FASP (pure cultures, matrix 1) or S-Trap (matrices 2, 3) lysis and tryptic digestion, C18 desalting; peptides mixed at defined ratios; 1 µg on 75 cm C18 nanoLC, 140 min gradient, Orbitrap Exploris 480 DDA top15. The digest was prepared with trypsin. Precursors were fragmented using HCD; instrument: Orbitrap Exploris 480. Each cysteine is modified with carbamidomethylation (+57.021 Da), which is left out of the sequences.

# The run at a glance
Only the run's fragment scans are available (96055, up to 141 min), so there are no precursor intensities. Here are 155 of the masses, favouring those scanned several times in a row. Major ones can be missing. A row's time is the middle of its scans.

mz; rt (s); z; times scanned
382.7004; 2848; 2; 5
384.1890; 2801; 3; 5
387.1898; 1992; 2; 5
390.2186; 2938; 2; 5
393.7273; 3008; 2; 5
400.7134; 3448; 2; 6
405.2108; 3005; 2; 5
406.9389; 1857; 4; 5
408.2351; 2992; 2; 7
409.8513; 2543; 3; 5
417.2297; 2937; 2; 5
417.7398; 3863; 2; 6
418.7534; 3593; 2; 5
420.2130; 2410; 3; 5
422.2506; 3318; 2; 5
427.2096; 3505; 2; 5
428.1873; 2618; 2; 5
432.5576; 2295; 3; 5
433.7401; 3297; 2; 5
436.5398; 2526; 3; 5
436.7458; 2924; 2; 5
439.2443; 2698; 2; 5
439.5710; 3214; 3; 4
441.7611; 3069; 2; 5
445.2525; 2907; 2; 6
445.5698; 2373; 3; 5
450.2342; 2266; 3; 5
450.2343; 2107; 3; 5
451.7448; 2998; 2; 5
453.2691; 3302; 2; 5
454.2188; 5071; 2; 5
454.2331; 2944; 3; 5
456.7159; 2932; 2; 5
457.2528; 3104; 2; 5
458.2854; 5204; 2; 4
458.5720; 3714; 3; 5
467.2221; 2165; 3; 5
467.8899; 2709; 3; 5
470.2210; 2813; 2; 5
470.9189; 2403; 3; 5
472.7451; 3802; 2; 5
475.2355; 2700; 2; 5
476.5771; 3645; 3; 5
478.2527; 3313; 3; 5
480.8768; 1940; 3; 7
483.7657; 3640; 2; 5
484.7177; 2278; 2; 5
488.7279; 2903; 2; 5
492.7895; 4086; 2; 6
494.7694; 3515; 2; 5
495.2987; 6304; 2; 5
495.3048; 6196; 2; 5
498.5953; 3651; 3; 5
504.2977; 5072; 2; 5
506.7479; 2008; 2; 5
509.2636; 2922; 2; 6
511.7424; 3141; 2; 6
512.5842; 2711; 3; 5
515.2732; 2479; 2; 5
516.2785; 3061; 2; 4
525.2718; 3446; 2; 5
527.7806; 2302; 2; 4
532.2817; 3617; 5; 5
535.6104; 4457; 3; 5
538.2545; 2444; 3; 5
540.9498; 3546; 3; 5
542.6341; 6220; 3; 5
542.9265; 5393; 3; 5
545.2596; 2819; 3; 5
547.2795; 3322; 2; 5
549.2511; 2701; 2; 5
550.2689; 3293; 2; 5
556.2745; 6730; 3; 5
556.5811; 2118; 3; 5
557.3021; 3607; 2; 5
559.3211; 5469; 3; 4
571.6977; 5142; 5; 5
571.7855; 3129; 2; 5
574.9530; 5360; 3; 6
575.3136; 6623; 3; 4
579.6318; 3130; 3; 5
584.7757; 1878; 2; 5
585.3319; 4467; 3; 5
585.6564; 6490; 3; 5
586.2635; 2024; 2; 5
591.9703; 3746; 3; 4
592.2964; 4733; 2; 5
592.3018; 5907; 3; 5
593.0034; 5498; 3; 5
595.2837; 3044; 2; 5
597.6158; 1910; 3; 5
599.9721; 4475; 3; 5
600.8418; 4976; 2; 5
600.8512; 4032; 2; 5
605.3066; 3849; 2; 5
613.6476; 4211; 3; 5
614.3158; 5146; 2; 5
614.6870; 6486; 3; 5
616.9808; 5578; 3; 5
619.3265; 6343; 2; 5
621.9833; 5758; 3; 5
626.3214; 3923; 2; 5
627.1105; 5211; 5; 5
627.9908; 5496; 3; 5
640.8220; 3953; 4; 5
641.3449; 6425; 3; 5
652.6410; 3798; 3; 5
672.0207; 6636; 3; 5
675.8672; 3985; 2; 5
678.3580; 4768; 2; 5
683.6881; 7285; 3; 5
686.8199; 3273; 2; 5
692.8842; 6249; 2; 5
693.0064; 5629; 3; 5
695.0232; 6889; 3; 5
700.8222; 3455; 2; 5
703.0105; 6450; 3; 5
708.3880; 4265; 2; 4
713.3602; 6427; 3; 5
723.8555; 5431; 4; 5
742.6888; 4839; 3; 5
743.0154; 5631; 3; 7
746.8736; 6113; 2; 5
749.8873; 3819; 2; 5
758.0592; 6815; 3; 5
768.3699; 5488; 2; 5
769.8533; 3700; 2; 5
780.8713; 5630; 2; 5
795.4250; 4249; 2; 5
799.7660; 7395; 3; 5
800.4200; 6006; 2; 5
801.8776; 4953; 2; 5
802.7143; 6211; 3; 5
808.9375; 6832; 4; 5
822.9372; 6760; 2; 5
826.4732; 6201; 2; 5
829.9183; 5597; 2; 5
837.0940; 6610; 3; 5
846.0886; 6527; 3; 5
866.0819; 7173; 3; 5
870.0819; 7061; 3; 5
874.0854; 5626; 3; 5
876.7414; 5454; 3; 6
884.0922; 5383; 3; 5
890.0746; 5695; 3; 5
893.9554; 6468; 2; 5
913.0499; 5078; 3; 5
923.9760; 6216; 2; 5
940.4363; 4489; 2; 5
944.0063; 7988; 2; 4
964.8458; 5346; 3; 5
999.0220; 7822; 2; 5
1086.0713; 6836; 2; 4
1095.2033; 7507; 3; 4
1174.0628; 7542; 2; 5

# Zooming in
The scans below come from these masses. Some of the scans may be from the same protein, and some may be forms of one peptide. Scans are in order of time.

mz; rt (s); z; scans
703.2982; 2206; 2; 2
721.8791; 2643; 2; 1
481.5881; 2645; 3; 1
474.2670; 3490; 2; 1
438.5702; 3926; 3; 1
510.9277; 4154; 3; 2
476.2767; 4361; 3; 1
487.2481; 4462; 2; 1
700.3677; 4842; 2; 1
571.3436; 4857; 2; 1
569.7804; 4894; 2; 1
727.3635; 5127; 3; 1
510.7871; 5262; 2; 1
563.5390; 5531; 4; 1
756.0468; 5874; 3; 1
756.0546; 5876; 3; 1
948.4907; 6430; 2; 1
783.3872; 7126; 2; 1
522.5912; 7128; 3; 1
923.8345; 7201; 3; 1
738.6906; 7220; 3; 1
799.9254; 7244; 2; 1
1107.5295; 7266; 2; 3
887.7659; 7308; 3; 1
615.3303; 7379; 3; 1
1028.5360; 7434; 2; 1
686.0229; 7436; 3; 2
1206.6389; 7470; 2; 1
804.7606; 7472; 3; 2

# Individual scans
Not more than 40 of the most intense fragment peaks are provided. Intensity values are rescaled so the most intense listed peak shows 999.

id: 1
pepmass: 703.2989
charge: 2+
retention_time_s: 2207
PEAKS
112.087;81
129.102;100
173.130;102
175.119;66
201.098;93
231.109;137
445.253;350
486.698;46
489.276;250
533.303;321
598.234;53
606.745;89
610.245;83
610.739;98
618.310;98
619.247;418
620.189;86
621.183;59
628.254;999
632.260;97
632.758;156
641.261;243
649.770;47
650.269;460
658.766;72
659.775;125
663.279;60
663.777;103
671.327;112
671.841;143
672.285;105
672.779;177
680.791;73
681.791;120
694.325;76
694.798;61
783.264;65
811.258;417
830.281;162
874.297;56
Identified fragments: none
Interpretation: unknown

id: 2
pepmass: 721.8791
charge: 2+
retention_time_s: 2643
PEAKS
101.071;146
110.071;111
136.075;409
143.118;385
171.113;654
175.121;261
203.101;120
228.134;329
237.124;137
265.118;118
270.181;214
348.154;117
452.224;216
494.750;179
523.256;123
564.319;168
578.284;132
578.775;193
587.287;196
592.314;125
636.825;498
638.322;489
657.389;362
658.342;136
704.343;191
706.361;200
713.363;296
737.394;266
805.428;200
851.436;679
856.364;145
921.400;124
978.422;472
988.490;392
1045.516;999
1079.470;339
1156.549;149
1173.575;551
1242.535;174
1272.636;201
Identified fragments:
imm Q 101.071
imm H 110.071
imm Y 136.075
a2 143.118
b2 171.113
y1 175.121
internal VQ 228.134
b3 270.181
y3 452.224
y8++ 494.750
y9++ 523.256
y10-H2O++ 578.284
y10-NH3++ 578.775
y10++ 587.287
b6 592.314
y11++ 636.825
y5 638.322
b7 706.361
p-NH3++ 713.363
y6 737.394
b8 805.428
y7 851.436
y8 988.490
y9 1045.516
y10-NH3 1156.549
y10 1173.575
y11 1272.636
Interpretation: AVVQGHNVSVYNR
Assignment confidence: 99%
Protein: RNA binding protein (RL3032, Q1MEV4, Rhizobium johnstonii)
Likely co-fragmented peptide: TTYTGGCQCGAIR, 2+, precursor 722.82. Ions: b2 203.101, y8 921.400, y9 978.422, y10 1079.470, y11 1242.535

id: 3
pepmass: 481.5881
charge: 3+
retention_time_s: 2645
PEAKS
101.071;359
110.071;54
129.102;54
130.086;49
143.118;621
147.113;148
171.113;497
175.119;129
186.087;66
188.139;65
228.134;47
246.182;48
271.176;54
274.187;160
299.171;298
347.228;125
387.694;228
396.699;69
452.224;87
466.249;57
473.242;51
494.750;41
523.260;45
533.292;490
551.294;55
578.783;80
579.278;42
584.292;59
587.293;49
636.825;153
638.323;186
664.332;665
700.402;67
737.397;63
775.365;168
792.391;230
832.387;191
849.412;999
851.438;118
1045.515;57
Same neutral mass as scan 2, at another charge and at about the same time. Recurring here: that scan's y5, y6, y7, y8++, y9, y9++, y10++ and y11++.
Identified fragments:
imm Q 101.071
imm H 110.071
a2 143.118
b2 171.113
y1 175.119
y3 452.224
y8++ 494.750
y9++ 523.260
y4 551.294
y10-NH3++ 578.783
y10++ 587.293
y11++ 636.825
y5 638.323
y6 737.397
y7 851.438
y9 1045.515
Interpretation: AVVQGHNVSVYNR
Assignment confidence: 99%
Protein: RNA binding protein (RL3032, Q1MEV4, Rhizobium johnstonii)
Likely co-fragmented peptide: LGQMGETVK, 2+, precursor 481.75. Ions: y1 147.113, y2 246.182, b3 299.171, y3 347.228, y5 533.292, y6 664.332, y7 792.391, y8 849.412

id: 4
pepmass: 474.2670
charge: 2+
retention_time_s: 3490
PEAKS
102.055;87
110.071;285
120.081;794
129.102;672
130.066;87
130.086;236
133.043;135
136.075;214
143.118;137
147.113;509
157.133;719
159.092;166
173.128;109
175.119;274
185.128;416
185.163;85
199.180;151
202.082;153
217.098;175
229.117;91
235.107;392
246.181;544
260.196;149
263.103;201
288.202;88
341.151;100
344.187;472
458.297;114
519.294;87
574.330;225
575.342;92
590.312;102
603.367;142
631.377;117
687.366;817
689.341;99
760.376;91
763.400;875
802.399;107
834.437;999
Identified fragments:
imm E 102.055
y1-H2O 129.102
y1-NH3 130.086
imm C(cam) 133.043
y1 147.113
a2 157.133
b2 185.128
y2 260.196
y5 603.367
y6 763.400
y7 834.437
Interpretation: IACETLLK
Assignment confidence: 90%
Protein: RNA binding protein (RL3032, Q1MEV4, Rhizobium johnstonii)

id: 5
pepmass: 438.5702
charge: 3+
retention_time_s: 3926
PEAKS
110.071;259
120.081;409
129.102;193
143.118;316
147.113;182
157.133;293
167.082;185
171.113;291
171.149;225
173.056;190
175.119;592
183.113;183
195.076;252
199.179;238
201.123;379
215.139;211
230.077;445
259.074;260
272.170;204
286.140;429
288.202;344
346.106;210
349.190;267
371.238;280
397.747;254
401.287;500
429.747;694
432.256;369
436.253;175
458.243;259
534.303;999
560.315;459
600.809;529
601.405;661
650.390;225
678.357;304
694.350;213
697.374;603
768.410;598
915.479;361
Identified fragments:
imm H 110.071
imm F 120.081
a2 143.118
b2 171.113
internal GD 173.056
y1 175.119
internal IS-H2O 183.113
internal IS 201.123
b3 286.140
y6++ 349.190
y4 432.256
y8++ 458.243
y5 560.315
y11++ 600.809
y6 697.374
y7 768.410
y8 915.479
Interpretation: IGDIFAHQGISR
Assignment confidence: 99%
Protein: Phosphopentomutase (deoB, Q1MMV6, Rhizobium johnstonii)

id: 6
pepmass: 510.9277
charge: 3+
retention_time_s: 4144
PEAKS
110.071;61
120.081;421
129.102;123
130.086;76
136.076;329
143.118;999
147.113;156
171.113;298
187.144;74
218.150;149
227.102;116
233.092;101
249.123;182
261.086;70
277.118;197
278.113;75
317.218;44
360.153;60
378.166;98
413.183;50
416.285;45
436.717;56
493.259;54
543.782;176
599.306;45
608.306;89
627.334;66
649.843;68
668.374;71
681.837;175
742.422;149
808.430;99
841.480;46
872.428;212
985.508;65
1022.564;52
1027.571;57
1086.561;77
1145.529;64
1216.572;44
Identified fragments:
y1-H2O 129.102
y1-NH3 130.086
imm Y 136.076
y1 147.113
b2-NH3 261.086
b2 278.113
internal PEW 413.183
y11++ 627.334
y6-NH3 668.374
y7 742.422
y8 841.480
y9 1027.571
Interpretation: YNPEWVGPLRGDK
Assignment confidence: 90%
Protein: RNA binding protein (RL3032, Q1MEV4, Rhizobium johnstonii)
Likely co-fragmented peptide: AVFETLGM[Oxidation]HDVVAK, 3+, precursor 511.60. Ions: b2 171.113, y2 218.150, y3 317.218, y4 416.285, y8 872.428, y9 985.508, y10 1086.561, b11 1216.572

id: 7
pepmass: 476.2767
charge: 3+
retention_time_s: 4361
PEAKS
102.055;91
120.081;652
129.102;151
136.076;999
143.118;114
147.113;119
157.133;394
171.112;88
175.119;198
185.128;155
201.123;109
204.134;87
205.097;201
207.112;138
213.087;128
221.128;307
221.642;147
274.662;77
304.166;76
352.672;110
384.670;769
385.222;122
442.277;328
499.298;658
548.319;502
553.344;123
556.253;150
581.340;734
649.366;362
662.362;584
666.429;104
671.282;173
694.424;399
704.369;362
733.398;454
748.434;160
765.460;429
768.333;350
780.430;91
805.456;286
Identified fragments:
a1 102.055
imm Y 136.076
internal GI-CO 143.118
internal IA-CO 157.133
internal GI 171.112
y1 175.119
internal IA 185.128
y4++ 221.642
b3 385.222
y4 442.277
y5 499.298
a5 553.344
b5 581.340
y6 662.362
a6 666.429
b6 694.424
y7 733.398
b7-NH3 748.434
b7 765.460
Interpretation: ERVPVIAYGPGIR
Assignment confidence: 99%
Protein: Phosphopentomutase (deoB, Q1MMV6, Rhizobium johnstonii)
Likely co-fragmented peptide: FGVTPIYR, 2+, precursor 476.77. Ions: b2 205.097, b3 304.166, y4 548.319, y5 649.366, y7 805.456

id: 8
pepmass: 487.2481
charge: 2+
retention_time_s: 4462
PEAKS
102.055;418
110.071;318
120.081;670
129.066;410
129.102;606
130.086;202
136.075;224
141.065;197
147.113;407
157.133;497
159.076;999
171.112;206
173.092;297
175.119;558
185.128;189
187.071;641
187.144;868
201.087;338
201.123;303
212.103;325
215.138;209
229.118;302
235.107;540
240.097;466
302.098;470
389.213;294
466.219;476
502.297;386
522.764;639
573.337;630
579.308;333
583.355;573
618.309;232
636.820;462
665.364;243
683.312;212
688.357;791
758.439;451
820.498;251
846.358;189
Identified fragments:
y1 175.119
y3 389.213
y4 502.297
y5 573.337
y6 688.357
Interpretation: GDLDALVDR
Assignment confidence: 90%
Protein: RNA binding protein (RL3032, Q1MEV4, Rhizobium johnstonii)

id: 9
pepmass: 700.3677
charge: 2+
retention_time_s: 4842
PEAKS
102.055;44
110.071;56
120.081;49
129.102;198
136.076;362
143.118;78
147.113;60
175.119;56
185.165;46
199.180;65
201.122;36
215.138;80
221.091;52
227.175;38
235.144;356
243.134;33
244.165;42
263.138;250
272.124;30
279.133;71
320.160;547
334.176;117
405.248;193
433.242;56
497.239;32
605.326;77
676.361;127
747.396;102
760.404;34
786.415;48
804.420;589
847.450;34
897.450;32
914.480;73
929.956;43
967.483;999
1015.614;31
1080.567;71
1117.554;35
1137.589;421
Identified fragments:
imm E 102.055
imm Y 136.076
y1 175.119
internal IS 201.122
internal EI-CO 215.138
internal YG 221.091
a2 235.144
internal EI 243.134
b2 263.138
b3 320.160
internal YGI 334.176
a4 405.248
b4 433.242
internal YGIY 497.239
y5 605.326
y6 676.361
y7 747.396
y8-H2O 786.415
y8 804.420
y9 967.483
y10 1080.567
y11 1137.589
Interpretation: VYGIYGAATEISR
Assignment confidence: 99%
Protein: Phosphopentomutase (deoB, Q1MMV6, Rhizobium johnstonii)

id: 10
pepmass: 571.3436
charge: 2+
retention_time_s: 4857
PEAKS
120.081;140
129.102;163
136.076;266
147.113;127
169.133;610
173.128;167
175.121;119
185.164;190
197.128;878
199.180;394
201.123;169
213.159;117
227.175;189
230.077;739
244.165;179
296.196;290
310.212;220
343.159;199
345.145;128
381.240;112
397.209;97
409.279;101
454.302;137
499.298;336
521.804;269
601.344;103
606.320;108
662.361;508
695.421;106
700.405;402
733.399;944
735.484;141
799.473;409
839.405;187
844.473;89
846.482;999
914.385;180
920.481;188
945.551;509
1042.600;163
Against scan 7, this peptide measures about 285.14 Da lighter. Shared peaks include that scan's y1, y5, y6 and y7. Shifted by that mass: scan 7's b5 to 296.196 (b3 here), b6 to 409.279 (b4 here).
Identified fragments:
imm Y 136.076
a2 169.133
y1 175.121
internal VI-CO 185.164
b2 197.128
internal VI 213.159
b3 296.196
internal PVI 310.212
b4 409.279
y5 499.298
y10++ 521.804
y6 662.361
b7 700.405
y7 733.399
y8 846.482
y9 945.551
y10 1042.600
Interpretation: VPVIAYGPGIR
Assignment confidence: 90%
Protein: Phosphopentomutase (deoB, Q1MMV6, Rhizobium johnstonii)

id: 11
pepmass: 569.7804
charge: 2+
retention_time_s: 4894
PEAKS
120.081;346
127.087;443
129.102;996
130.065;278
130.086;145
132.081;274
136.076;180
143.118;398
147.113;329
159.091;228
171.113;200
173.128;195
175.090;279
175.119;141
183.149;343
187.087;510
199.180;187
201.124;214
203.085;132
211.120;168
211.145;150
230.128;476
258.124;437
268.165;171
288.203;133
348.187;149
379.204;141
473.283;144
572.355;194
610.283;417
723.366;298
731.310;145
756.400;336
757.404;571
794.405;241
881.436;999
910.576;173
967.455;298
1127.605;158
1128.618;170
Identified fragments:
imm F 120.081
y1-H2O 129.102
y1-NH3 130.086
y1 147.113
imm W 159.091
a2 230.128
b2 258.124
y3 348.187
y5 610.283
y6 723.366
y7 794.405
y8 881.436
Interpretation: AWSAIFDNSK
Assignment confidence: 99%
Protein: RNA binding protein (RL3032, Q1MEV4, Rhizobium johnstonii)

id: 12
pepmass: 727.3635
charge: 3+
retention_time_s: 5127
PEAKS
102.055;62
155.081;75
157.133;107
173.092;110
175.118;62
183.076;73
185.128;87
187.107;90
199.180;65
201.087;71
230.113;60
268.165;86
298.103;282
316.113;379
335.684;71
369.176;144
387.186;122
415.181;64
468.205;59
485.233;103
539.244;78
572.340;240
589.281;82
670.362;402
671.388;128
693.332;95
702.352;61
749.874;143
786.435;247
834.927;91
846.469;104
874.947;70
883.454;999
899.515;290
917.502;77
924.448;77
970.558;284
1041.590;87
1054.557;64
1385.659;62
Identified fragments:
a1 102.055
internal PG 155.081
a2 173.092
y1 175.118
b2-H2O 183.076
b2 201.087
internal PGI 268.165
b3-H2O 298.103
b3 316.113
internal DVPG 369.176
a4 387.186
b4 415.181
y13++ 693.332
y14++ 749.874
y16++ 834.927
y8 846.469
y17-NH3++ 874.947
y17++ 883.454
y9 917.502
y10 1054.557
y13 1385.659
Interpretation: EADVPGILGNCHASGTEIIAR
Assignment confidence: 99%
Protein: Phosphopentomutase (deoB, Q1MMV6, Rhizobium johnstonii)
Likely co-fragmented peptide: ALDNAALDVPAGSLK, 2+, precursor 727.90. Ions: b2 185.128, b5 485.233, y6 572.340, y8 786.435, y9 899.515, y10 970.558, y11 1041.590

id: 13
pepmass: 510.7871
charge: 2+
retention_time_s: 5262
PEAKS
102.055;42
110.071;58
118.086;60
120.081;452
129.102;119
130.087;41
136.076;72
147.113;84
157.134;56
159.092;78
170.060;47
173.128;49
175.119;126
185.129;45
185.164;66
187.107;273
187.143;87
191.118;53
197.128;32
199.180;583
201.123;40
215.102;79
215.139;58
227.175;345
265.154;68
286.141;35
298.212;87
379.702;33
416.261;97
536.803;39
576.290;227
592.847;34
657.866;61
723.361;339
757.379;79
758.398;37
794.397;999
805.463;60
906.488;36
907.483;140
Identified fragments:
imm F 120.081
internal LA-CO 157.134
y1 175.119
internal LA 185.129
a2 199.180
b2 227.175
b3 298.212
y4 416.261
y5 576.290
y6 723.361
y7 794.397
y8 907.483
Interpretation: LLAFCGLAR
Assignment confidence: 99%
Protein: Phosphopentomutase (deoB, Q1MMV6, Rhizobium johnstonii)

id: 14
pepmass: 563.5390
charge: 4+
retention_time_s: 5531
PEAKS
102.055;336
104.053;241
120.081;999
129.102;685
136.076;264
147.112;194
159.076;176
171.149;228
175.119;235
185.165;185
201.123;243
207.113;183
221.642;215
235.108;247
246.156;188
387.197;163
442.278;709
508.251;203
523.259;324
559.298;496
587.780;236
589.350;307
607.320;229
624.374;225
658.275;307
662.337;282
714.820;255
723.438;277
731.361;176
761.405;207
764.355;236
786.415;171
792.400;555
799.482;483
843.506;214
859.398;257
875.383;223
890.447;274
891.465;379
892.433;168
Identified fragments:
y1 175.119
y4 559.298
b6 624.374
y11++ 658.275
y12++ 714.820
b7 723.438
y13++ 764.355
Interpretation: LKPGDLVVLTADHGCDPTWR via the M+1 peak
Assignment confidence: 90%
Protein: Phosphopentomutase (deoB, Q1MMV6, Rhizobium johnstonii)

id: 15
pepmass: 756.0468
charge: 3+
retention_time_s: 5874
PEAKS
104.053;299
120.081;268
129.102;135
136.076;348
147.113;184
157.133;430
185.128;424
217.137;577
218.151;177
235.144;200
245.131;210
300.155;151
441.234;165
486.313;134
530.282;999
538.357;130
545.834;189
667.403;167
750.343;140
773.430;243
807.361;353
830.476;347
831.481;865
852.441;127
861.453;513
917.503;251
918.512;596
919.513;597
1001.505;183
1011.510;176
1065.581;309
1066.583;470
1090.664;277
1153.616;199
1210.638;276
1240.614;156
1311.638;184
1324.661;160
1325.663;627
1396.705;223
Identified fragments:
imm M 104.053
a2 217.137
b2 245.131
y6 773.430
y16-H2O++ 852.441
y16++ 861.453
y19++ 1011.510
y11 1240.614
y12 1311.638
Interpretation: MLDGQPTIVAGDGHTPWTLTR
Assignment confidence: 90%
Protein: RNA binding protein (RL3032, Q1MEV4, Rhizobium johnstonii)

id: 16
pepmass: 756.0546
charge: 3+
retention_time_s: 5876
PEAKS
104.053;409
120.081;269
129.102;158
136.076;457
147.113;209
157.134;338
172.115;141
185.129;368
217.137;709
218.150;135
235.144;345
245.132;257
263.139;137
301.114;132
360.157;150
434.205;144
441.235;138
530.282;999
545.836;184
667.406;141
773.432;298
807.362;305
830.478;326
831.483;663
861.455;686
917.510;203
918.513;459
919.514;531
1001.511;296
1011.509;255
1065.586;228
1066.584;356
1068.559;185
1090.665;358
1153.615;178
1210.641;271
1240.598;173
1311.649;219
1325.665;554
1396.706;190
Same precursor as scan 15 and at about the same time. The peaks in common include scan 15's b2, y6, y11, y12, y16++ and y19++.
Identified fragments:
imm M 104.053
a2 217.137
b2 245.132
internal DGQ 301.114
b3 360.157
y6 773.432
y16++ 861.455
y19++ 1011.509
y9 1068.559
y11 1240.598
y12 1311.649
Interpretation: MLDGQPTIVAGDGHTPWTLTR
Assignment confidence: 90%
Protein: RNA binding protein (RL3032, Q1MEV4, Rhizobium johnstonii)

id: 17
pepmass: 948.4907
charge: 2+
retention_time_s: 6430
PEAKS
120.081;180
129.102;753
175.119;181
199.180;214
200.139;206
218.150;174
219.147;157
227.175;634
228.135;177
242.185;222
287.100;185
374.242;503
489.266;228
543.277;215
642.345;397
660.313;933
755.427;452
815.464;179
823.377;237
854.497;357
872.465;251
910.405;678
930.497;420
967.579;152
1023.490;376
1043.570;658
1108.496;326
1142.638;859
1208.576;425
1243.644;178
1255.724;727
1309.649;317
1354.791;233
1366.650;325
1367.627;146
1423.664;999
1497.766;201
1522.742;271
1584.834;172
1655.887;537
Identified fragments:
imm F 120.081
y1 175.119
a2 199.180
b2 227.175
b3 374.242
y5 660.313
y6 823.377
y7 910.405
y8 1023.490
y10 1208.576
y12 1366.650
y13 1423.664
y14 1522.742
Interpretation: ILFVGGTGQISYPCVER
Assignment confidence: 99%
Protein: RNA binding protein (RL3032, Q1MEV4, Rhizobium johnstonii)
Likely co-fragmented peptide: IKADDVIVIDNLVAAEAK, 2+, precursor 949.04. Ions: y2 218.150, b2 242.185, y5 489.266, b5 543.277, b6 642.345, b7 755.427, y8 815.464, b8 854.497, b9 967.579, y10 1043.570, y11 1142.638, y12 1255.724, y13 1354.791, y16 1655.887

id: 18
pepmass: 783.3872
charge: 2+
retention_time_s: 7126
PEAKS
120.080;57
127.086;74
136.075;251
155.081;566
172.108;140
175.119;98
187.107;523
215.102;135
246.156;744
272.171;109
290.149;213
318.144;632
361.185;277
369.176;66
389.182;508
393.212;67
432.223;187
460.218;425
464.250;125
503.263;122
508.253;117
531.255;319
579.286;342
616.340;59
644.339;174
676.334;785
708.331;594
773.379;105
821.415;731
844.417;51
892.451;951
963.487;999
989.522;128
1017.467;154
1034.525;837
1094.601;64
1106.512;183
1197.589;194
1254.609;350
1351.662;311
Identified fragments:
imm F 120.080
internal PG-CO 127.086
imm Y 136.075
internal PG 155.081
y1 175.119
a2 187.107
b2 215.102
y2 246.156
internal PGY 318.144
y3 361.185
b4 369.176
internal PGYA 389.182
internal PGYAA 460.218
y4 508.253
internal PGYAAA 531.255
y5 579.286
y13++ 676.334
y6 708.331
y7 821.415
y8 892.451
y9 963.487
y10 1034.525
y11 1197.589
y12 1254.609
y13 1351.662
Interpretation: DVPGYAAALEAFDAR
Assignment confidence: 99%
Protein: Phosphopentomutase (deoB, Q1MMV6, Rhizobium johnstonii)

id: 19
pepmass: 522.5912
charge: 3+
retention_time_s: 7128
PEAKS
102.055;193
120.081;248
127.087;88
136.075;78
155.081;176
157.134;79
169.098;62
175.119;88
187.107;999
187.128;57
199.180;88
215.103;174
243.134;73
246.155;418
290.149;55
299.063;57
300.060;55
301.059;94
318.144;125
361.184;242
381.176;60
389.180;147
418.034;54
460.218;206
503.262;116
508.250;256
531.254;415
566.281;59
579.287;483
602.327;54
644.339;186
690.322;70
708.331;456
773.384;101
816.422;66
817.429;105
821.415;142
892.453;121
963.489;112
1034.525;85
The same neutral mass as scan 18, in a different charge state and at about the same time. Shared peaks include scan 18's y3, y4, y5, y6, y7, y8, y9 and y10.
Identified fragments:
imm E 102.055
imm F 120.081
internal PG-CO 127.087
imm Y 136.075
internal PG 155.081
y1 175.119
a2 187.107
b2 215.103
internal LE 243.134
y2 246.155
y5++ 290.149
internal PGY 318.144
y3 361.184
internal PGYA 389.180
internal PGYAA 460.218
y4 508.250
internal PGYAAA 531.254
y5 579.287
y6-H2O 690.322
y6 708.331
y7 821.415
y8 892.453
y9 963.489
y10 1034.525
Interpretation: DVPGYAAALEAFDAR
Assignment confidence: 99%
Protein: Phosphopentomutase (deoB, Q1MMV6, Rhizobium johnstonii)

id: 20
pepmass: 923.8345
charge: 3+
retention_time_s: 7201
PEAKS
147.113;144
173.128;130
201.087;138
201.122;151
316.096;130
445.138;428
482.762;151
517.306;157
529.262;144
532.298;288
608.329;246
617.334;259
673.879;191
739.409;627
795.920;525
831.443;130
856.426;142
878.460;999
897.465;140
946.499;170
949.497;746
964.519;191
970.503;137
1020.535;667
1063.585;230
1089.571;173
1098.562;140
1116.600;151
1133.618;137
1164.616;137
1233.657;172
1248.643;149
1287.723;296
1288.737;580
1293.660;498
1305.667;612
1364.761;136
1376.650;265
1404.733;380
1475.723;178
Identified fragments:
y1 147.113
a2 173.128
b2 201.122
b10++ 482.762
b11++ 532.298
b13-H2O++ 617.334
b14-H2O++ 673.879
b7 739.409
y8 878.460
y9 949.497
b10 964.519
y10 1020.535
b11 1063.585
y11-NH3 1116.600
y11 1133.618
b13-H2O 1233.657
y12 1248.643
y13 1305.667
b14 1364.761
y14 1404.733
Interpretation: SLRGDPLPAGVTSIVGDLAAPTYADLAK via the M+1 peak
Assignment confidence: 99%
Protein: RNA binding protein (RL3032, Q1MEV4, Rhizobium johnstonii)

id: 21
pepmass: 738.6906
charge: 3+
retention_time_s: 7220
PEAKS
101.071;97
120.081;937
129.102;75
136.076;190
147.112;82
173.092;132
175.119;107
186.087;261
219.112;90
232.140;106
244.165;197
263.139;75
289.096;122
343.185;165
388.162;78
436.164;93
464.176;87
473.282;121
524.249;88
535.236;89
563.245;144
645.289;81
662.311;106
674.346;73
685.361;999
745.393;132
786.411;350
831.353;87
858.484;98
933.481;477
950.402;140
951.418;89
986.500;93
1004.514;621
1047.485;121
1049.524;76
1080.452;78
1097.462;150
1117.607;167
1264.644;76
Identified fragments:
imm Q 101.071
imm F 120.081
imm Y 136.076
y1 175.119
b2 186.087
internal AF 219.112
internal CQ 289.096
y6++ 343.185
internal VCQ 388.162
internal CQF 436.164
b4 464.176
y4 473.282
internal VCQF 535.236
b5 563.245
b6-NH3 645.289
b6 662.311
y6 685.361
y7 786.411
y8 933.481
b8 950.402
y9-H2O 986.500
y9 1004.514
b9-NH3 1080.452
b9 1097.462
y10 1117.607
Interpretation: ANYDVVCQFIAFTPDQVAR
Assignment confidence: 99%
Protein: RNA binding protein (RL3032, Q1MEV4, Rhizobium johnstonii)

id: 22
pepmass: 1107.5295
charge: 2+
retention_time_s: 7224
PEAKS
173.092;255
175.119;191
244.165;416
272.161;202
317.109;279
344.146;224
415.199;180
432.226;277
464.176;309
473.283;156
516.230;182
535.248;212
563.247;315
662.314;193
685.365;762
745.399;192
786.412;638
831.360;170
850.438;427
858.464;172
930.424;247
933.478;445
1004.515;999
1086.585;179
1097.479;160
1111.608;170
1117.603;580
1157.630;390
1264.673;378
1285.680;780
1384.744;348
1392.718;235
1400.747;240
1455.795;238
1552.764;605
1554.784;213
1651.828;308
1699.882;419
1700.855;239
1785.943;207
Same neutral mass as scan 21, in a different charge state and at about the same time. Recurring here: that scan's b9, y1, y4, y6, y7, y8, y9 and y10.
Identified fragments:
y1 175.119
b4 464.176
y4 473.283
b5 563.247
b6 662.314
y6 685.365
y7 786.412
y8 933.478
y9 1004.515
b9 1097.479
y10 1117.603
y11 1264.673
y12 1392.718
y13 1552.764
y14 1651.828
Interpretation: ANYDVVCQFIAFTPDQVAR
Assignment confidence: 99%
Protein: RNA binding protein (RL3032, Q1MEV4, Rhizobium johnstonii)
Likely co-fragmented peptide: TAVEDPM[Oxidation]AVQAEVLAEIGMPK, 2+, precursor 1108.05. Ions: b2 173.092, y2 244.165, b3 272.161, y4 432.226, b5 516.230, b8 831.360, b9 930.424, y10 1086.585, y11 1157.630, y12 1285.680, y13 1384.744, y14 1455.795, y16 1699.882

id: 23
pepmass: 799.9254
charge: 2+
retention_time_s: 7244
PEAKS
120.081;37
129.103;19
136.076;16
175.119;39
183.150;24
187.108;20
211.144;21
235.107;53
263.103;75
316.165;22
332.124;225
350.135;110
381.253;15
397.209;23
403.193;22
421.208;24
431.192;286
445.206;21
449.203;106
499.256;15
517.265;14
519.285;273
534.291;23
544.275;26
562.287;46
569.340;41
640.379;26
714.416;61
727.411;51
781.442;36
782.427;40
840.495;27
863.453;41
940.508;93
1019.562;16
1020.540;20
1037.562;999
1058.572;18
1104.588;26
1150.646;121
Identified fragments:
imm F 120.081
y1 175.119
internal LP-CO 183.150
internal SV 187.108
internal LP 211.144
a2 235.107
b2 263.103
b3-H2O 332.124
b3 350.135
a4 421.208
b4-H2O 431.192
b4 449.203
y9++ 519.285
a5 534.291
b5-H2O 544.275
b5 562.287
y6 714.416
y8 940.508
y9-NH3 1020.540
y9 1037.562
y10 1150.646
Interpretation: DFSVLPPEPTLLDR
Assignment confidence: 99%
Protein: Phosphopentomutase (deoB, Q1MMV6, Rhizobium johnstonii)
Likely co-fragmented peptide: SGKPVVVATQMLESMISAPVPTR, 3+, precursor 800.10. Ions: y5 569.340, y6 640.379, y7 727.411, y8 840.495, y10 1058.572

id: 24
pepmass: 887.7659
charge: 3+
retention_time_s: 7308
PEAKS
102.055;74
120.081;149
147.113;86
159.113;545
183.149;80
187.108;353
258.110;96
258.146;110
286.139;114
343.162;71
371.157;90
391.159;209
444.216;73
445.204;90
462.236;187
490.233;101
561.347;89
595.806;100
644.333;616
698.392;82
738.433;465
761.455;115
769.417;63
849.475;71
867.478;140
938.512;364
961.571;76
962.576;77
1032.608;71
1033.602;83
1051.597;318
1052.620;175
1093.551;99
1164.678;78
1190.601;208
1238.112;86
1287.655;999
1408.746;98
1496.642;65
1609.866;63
Identified fragments:
imm E 102.055
imm F 120.081
y1 147.113
a2 159.113
b2 187.108
internal AGE 258.110
b3 258.146
b5 444.216
y6 738.433
y7-H2O 849.475
y7 867.478
y8 938.512
y9-H2O 1033.602
y9 1051.597
y10 1164.678
y12 1408.746
b14 1496.642
Interpretation: SVAGEFTCAESLDEILAEPIMHLK via the M+1 peak
Assignment confidence: 90%
Protein: RNA binding protein (RL3032, Q1MEV4, Rhizobium johnstonii)

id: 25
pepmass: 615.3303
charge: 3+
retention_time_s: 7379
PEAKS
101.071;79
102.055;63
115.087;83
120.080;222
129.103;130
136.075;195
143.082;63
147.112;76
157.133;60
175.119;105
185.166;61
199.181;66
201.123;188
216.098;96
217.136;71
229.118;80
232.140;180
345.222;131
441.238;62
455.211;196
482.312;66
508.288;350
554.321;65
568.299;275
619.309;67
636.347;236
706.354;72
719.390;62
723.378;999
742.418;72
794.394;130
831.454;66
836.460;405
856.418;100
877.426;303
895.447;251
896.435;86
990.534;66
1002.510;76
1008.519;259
Identified fragments:
imm Q 101.071
imm E 102.055
imm Y 136.075
y1 175.119
internal IS 201.123
internal SQ 216.098
y2 232.140
y3 345.222
b4 455.211
y4 508.288
internal PETLI 554.321
b5 568.299
y5 636.347
y6-NH3 706.354
y6 723.378
b7 794.394
y7 836.460
b8-H2O 877.426
b8 895.447
b9 1008.519
Interpretation: LPDEIPETLISQYLGR
Assignment confidence: 99%
Protein: Tagatose 6-phosphate kinase (agaZ1, Q1M4L0, Rhizobium johnstonii)

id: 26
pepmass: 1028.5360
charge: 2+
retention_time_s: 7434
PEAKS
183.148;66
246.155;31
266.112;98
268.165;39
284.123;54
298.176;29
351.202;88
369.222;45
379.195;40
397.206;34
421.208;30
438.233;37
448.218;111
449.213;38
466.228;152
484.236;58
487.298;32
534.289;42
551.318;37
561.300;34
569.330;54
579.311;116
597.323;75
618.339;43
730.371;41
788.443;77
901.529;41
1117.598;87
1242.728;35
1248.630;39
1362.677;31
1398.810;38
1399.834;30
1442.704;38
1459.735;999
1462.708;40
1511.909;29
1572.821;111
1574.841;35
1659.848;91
Identified fragments:
y2 246.155
b3-H2O 266.112
internal GPL 268.165
b3 284.123
internal PLS 298.176
b4-H2O 379.195
b4 397.206
b5-H2O 466.228
b5 484.236
y4 487.298
a6 569.330
b6-H2O 579.311
b6 597.323
y5 618.339
y13++ 730.371
y7 788.443
y8 901.529
y10 1117.598
y11 1248.630
y12 1362.677
y13-NH3 1442.704
y13 1459.735
y14 1572.821
y15 1659.848
Interpretation: EGPLSLPNMSELGLMQIAR
Assignment confidence: 99%
Protein: Phosphopentomutase (deoB, Q1MMV6, Rhizobium johnstonii)

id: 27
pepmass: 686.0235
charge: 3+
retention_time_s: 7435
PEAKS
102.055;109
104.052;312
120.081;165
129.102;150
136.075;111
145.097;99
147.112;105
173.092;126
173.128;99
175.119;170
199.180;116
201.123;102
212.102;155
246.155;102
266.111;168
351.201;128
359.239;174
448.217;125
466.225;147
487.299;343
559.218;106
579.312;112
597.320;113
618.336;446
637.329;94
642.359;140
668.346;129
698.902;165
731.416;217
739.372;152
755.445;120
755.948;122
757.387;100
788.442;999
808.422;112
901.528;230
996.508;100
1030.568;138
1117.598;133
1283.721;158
Same neutral mass as scan 26, in a different charge state and at about the same time. Recurring here: that scan's b6, y2, y4, y5, y7, y8 and y10.
Identified fragments:
a1 102.055
imm M 104.052
internal LS-CO 173.128
y1 175.119
internal LS 201.123
internal PN 212.102
y2 246.155
b3-H2O 266.111
y3 359.239
b5-H2O 466.225
y4 487.299
internal PNMSE 559.218
b6-H2O 579.312
b6 597.320
y5 618.336
y6 731.416
y7 788.442
b8 808.422
y8 901.528
y9 1030.568
y10 1117.598
Interpretation: EGPLSLPNMSELGLMQIAR
Assignment confidence: 99%
Protein: Phosphopentomutase (deoB, Q1MMV6, Rhizobium johnstonii)

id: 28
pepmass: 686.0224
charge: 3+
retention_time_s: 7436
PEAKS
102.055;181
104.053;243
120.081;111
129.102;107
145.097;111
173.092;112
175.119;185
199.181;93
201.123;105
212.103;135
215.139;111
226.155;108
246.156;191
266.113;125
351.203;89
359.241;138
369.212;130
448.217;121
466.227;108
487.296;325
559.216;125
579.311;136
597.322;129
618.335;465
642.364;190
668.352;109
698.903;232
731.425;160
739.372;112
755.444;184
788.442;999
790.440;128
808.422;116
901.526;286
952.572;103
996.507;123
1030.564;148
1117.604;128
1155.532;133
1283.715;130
Same precursor as scan 27 and at about the same time. Recurring here: scan 27's y3, y4, y5, y6, y7, y8, y9 and y10.
Identified fragments:
a1 102.055
imm M 104.053
y1 175.119
internal LS 201.123
internal PN 212.103
y2 246.156
b3-H2O 266.113
y3 359.241
b5-H2O 466.227
y4 487.296
internal PNMSE 559.216
b6-H2O 579.311
b6 597.322
y5 618.335
y6 731.425
y7 788.442
b8 808.422
y8 901.526
y9 1030.564
y10 1117.604
b11 1155.532
Interpretation: EGPLSLPNMSELGLMQIAR
Assignment confidence: 99%
Protein: Phosphopentomutase (deoB, Q1MMV6, Rhizobium johnstonii)

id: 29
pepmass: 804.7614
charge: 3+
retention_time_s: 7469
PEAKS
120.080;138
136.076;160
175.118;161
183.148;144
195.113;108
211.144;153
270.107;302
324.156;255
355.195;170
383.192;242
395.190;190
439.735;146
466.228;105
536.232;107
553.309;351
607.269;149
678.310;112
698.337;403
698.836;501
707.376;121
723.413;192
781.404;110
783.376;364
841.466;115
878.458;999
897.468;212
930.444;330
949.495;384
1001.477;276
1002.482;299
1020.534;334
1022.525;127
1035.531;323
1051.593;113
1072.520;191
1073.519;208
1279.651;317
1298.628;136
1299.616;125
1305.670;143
Identified fragments:
imm Y 136.076
b3 270.107
a4 355.195
b4 383.192
y8++ 439.735
b8 707.376
y7 781.404
y8 878.458
y9 949.495
y10 1020.534
b14 1279.651
y13 1305.670
Interpretation: GDPLPAGVTSIVGDLAAPTYADLAK
Assignment confidence: 90%
Protein: RNA binding protein (RL3032, Q1MEV4, Rhizobium johnstonii)

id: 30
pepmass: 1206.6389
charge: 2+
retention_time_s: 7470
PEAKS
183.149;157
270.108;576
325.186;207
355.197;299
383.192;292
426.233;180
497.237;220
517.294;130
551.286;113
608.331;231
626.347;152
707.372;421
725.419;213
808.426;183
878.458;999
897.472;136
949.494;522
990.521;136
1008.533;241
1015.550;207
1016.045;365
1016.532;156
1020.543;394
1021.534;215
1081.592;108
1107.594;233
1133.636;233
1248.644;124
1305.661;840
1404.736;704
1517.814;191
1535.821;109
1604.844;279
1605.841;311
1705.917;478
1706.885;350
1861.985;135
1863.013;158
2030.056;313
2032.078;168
Same neutral mass as scan 29, in a different charge state and at about the same time. The peaks in common include that scan's b3, b4, b8, y8, y9, y10 and y13.
Identified fragments:
b3 270.108
internal PAGV 325.186
a4 355.197
b4 383.192
internal PAGVT 426.233
y5 517.294
b6 551.286
b8 707.372
b9 808.426
y8 878.458
y9 949.494
b11-H2O 990.521
b11 1008.533
y21++ 1015.550
y21++ M+1 1016.045
y10 1020.543
b12 1107.594
y11 1133.636
y12 1248.644
y13 1305.661
y14 1404.736
y15 1517.814
y16 1604.844
y16 M+1 1605.841
y17 1705.917
y19 1861.985
y21 2030.056
Interpretation: GDPLPAGVTSIVGDLAAPTYADLAK
Assignment confidence: 99%
Protein: RNA binding protein (RL3032, Q1MEV4, Rhizobium johnstonii)

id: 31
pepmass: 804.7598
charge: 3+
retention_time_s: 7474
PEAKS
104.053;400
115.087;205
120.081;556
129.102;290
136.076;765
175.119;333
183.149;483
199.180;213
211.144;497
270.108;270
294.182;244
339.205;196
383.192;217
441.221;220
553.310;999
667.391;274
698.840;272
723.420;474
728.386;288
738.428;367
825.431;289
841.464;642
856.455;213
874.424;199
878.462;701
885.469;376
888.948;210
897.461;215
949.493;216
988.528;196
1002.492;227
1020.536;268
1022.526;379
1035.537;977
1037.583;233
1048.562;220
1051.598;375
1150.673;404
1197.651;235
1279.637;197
The same precursor as scan 29 and at about the same time. Shared peaks include scan 29's b3, b4, y8, y9 and y10.
Identified fragments:
y1-H2O 129.102
imm Y 136.076
b3 270.108
b4 383.192
y8 878.462
y9 949.493
y10 1020.536
Interpretation: GDPLPAGVTSIVGDLAAPTYADLAK
Assignment confidence: 90%
Protein: RNA binding protein (RL3032, Q1MEV4, Rhizobium johnstonii)
Likely co-fragmented peptide: LEKDEIIPIVPPVPNTSLTDYFALIEHR, 4+, precursor 805.69. Ions: y1 175.119, y3 441.221, y5 667.391, b6 728.386, y6 738.428, b7 841.464, y8 1048.562, b9 1051.598, b10 1150.673

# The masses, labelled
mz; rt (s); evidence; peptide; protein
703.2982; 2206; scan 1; unknown; -
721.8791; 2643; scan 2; AVVQGHNVSVYNR; RNA binding protein (Q1MEV4)
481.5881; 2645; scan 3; AVVQGHNVSVYNR; RNA binding protein (Q1MEV4)
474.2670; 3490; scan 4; IACETLLK; RNA binding protein (Q1MEV4)
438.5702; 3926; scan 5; IGDIFAHQGISR; deoB
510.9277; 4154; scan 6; YNPEWVGPLRGDK; RNA binding protein (Q1MEV4)
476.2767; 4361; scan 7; ERVPVIAYGPGIR; deoB
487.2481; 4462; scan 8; GDLDALVDR; RNA binding protein (Q1MEV4)
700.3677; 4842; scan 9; VYGIYGAATEISR; deoB
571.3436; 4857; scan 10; VPVIAYGPGIR; deoB
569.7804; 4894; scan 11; AWSAIFDNSK; RNA binding protein (Q1MEV4)
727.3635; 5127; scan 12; EADVPGILGNCHASGTEIIAR; deoB
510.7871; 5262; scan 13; LLAFCGLAR; deoB
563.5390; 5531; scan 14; LKPGDLVVLTADHGCDPTWR via the M+1 peak; deoB
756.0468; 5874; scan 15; MLDGQPTIVAGDGHTPWTLTR; RNA binding protein (Q1MEV4)
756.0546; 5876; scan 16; MLDGQPTIVAGDGHTPWTLTR; RNA binding protein (Q1MEV4)
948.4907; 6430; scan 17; ILFVGGTGQISYPCVER; RNA binding protein (Q1MEV4)
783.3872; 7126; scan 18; DVPGYAAALEAFDAR; deoB
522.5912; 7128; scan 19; DVPGYAAALEAFDAR; deoB
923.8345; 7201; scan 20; SLRGDPLPAGVTSIVGDLAAPTYADLAK via the M+1 peak; RNA binding protein (Q1MEV4)
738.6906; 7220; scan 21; ANYDVVCQFIAFTPDQVAR; RNA binding protein (Q1MEV4)
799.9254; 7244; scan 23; DFSVLPPEPTLLDR; deoB
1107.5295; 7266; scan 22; ANYDVVCQFIAFTPDQVAR; RNA binding protein (Q1MEV4)
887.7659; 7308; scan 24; SVAGEFTCAESLDEILAEPIMHLK via the M+1 peak; RNA binding protein (Q1MEV4)
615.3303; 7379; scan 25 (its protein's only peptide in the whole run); LPDEIPETLISQYLGR; agaZ1 (rests on one peptide)
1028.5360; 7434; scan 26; EGPLSLPNMSELGLMQIAR; deoB
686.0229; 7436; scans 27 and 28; EGPLSLPNMSELGLMQIAR; deoB
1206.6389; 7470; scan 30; GDPLPAGVTSIVGDLAAPTYADLAK; RNA binding protein (Q1MEV4)
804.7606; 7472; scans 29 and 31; GDPLPAGVTSIVGDLAAPTYADLAK; RNA binding protein (Q1MEV4)

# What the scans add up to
- Scans 2, 3, 4, 6, 8, 11, 15, 16, 17, 20, 21, 22, 24, 29, 30 and 31: 11 peptides of RNA binding protein (RL3032, Q1MEV4, Rhizobium johnstonii). These scans cover residues 31-107, 155-162, 196-216, 276-298, 301-324 and 335-343 of its 352 residues.
- Scans 5, 7, 9, 10, 12, 13, 14, 18, 19, 23, 26, 27 and 28: 10 peptides of Phosphopentomutase (deoB, Q1MMV6, Rhizobium johnstonii). These scans cover residues 50-68, 84-96, 137-157, 192-200, 232-245, 259-270, 313-327, 335-354 and 361-373 of its 406 residues.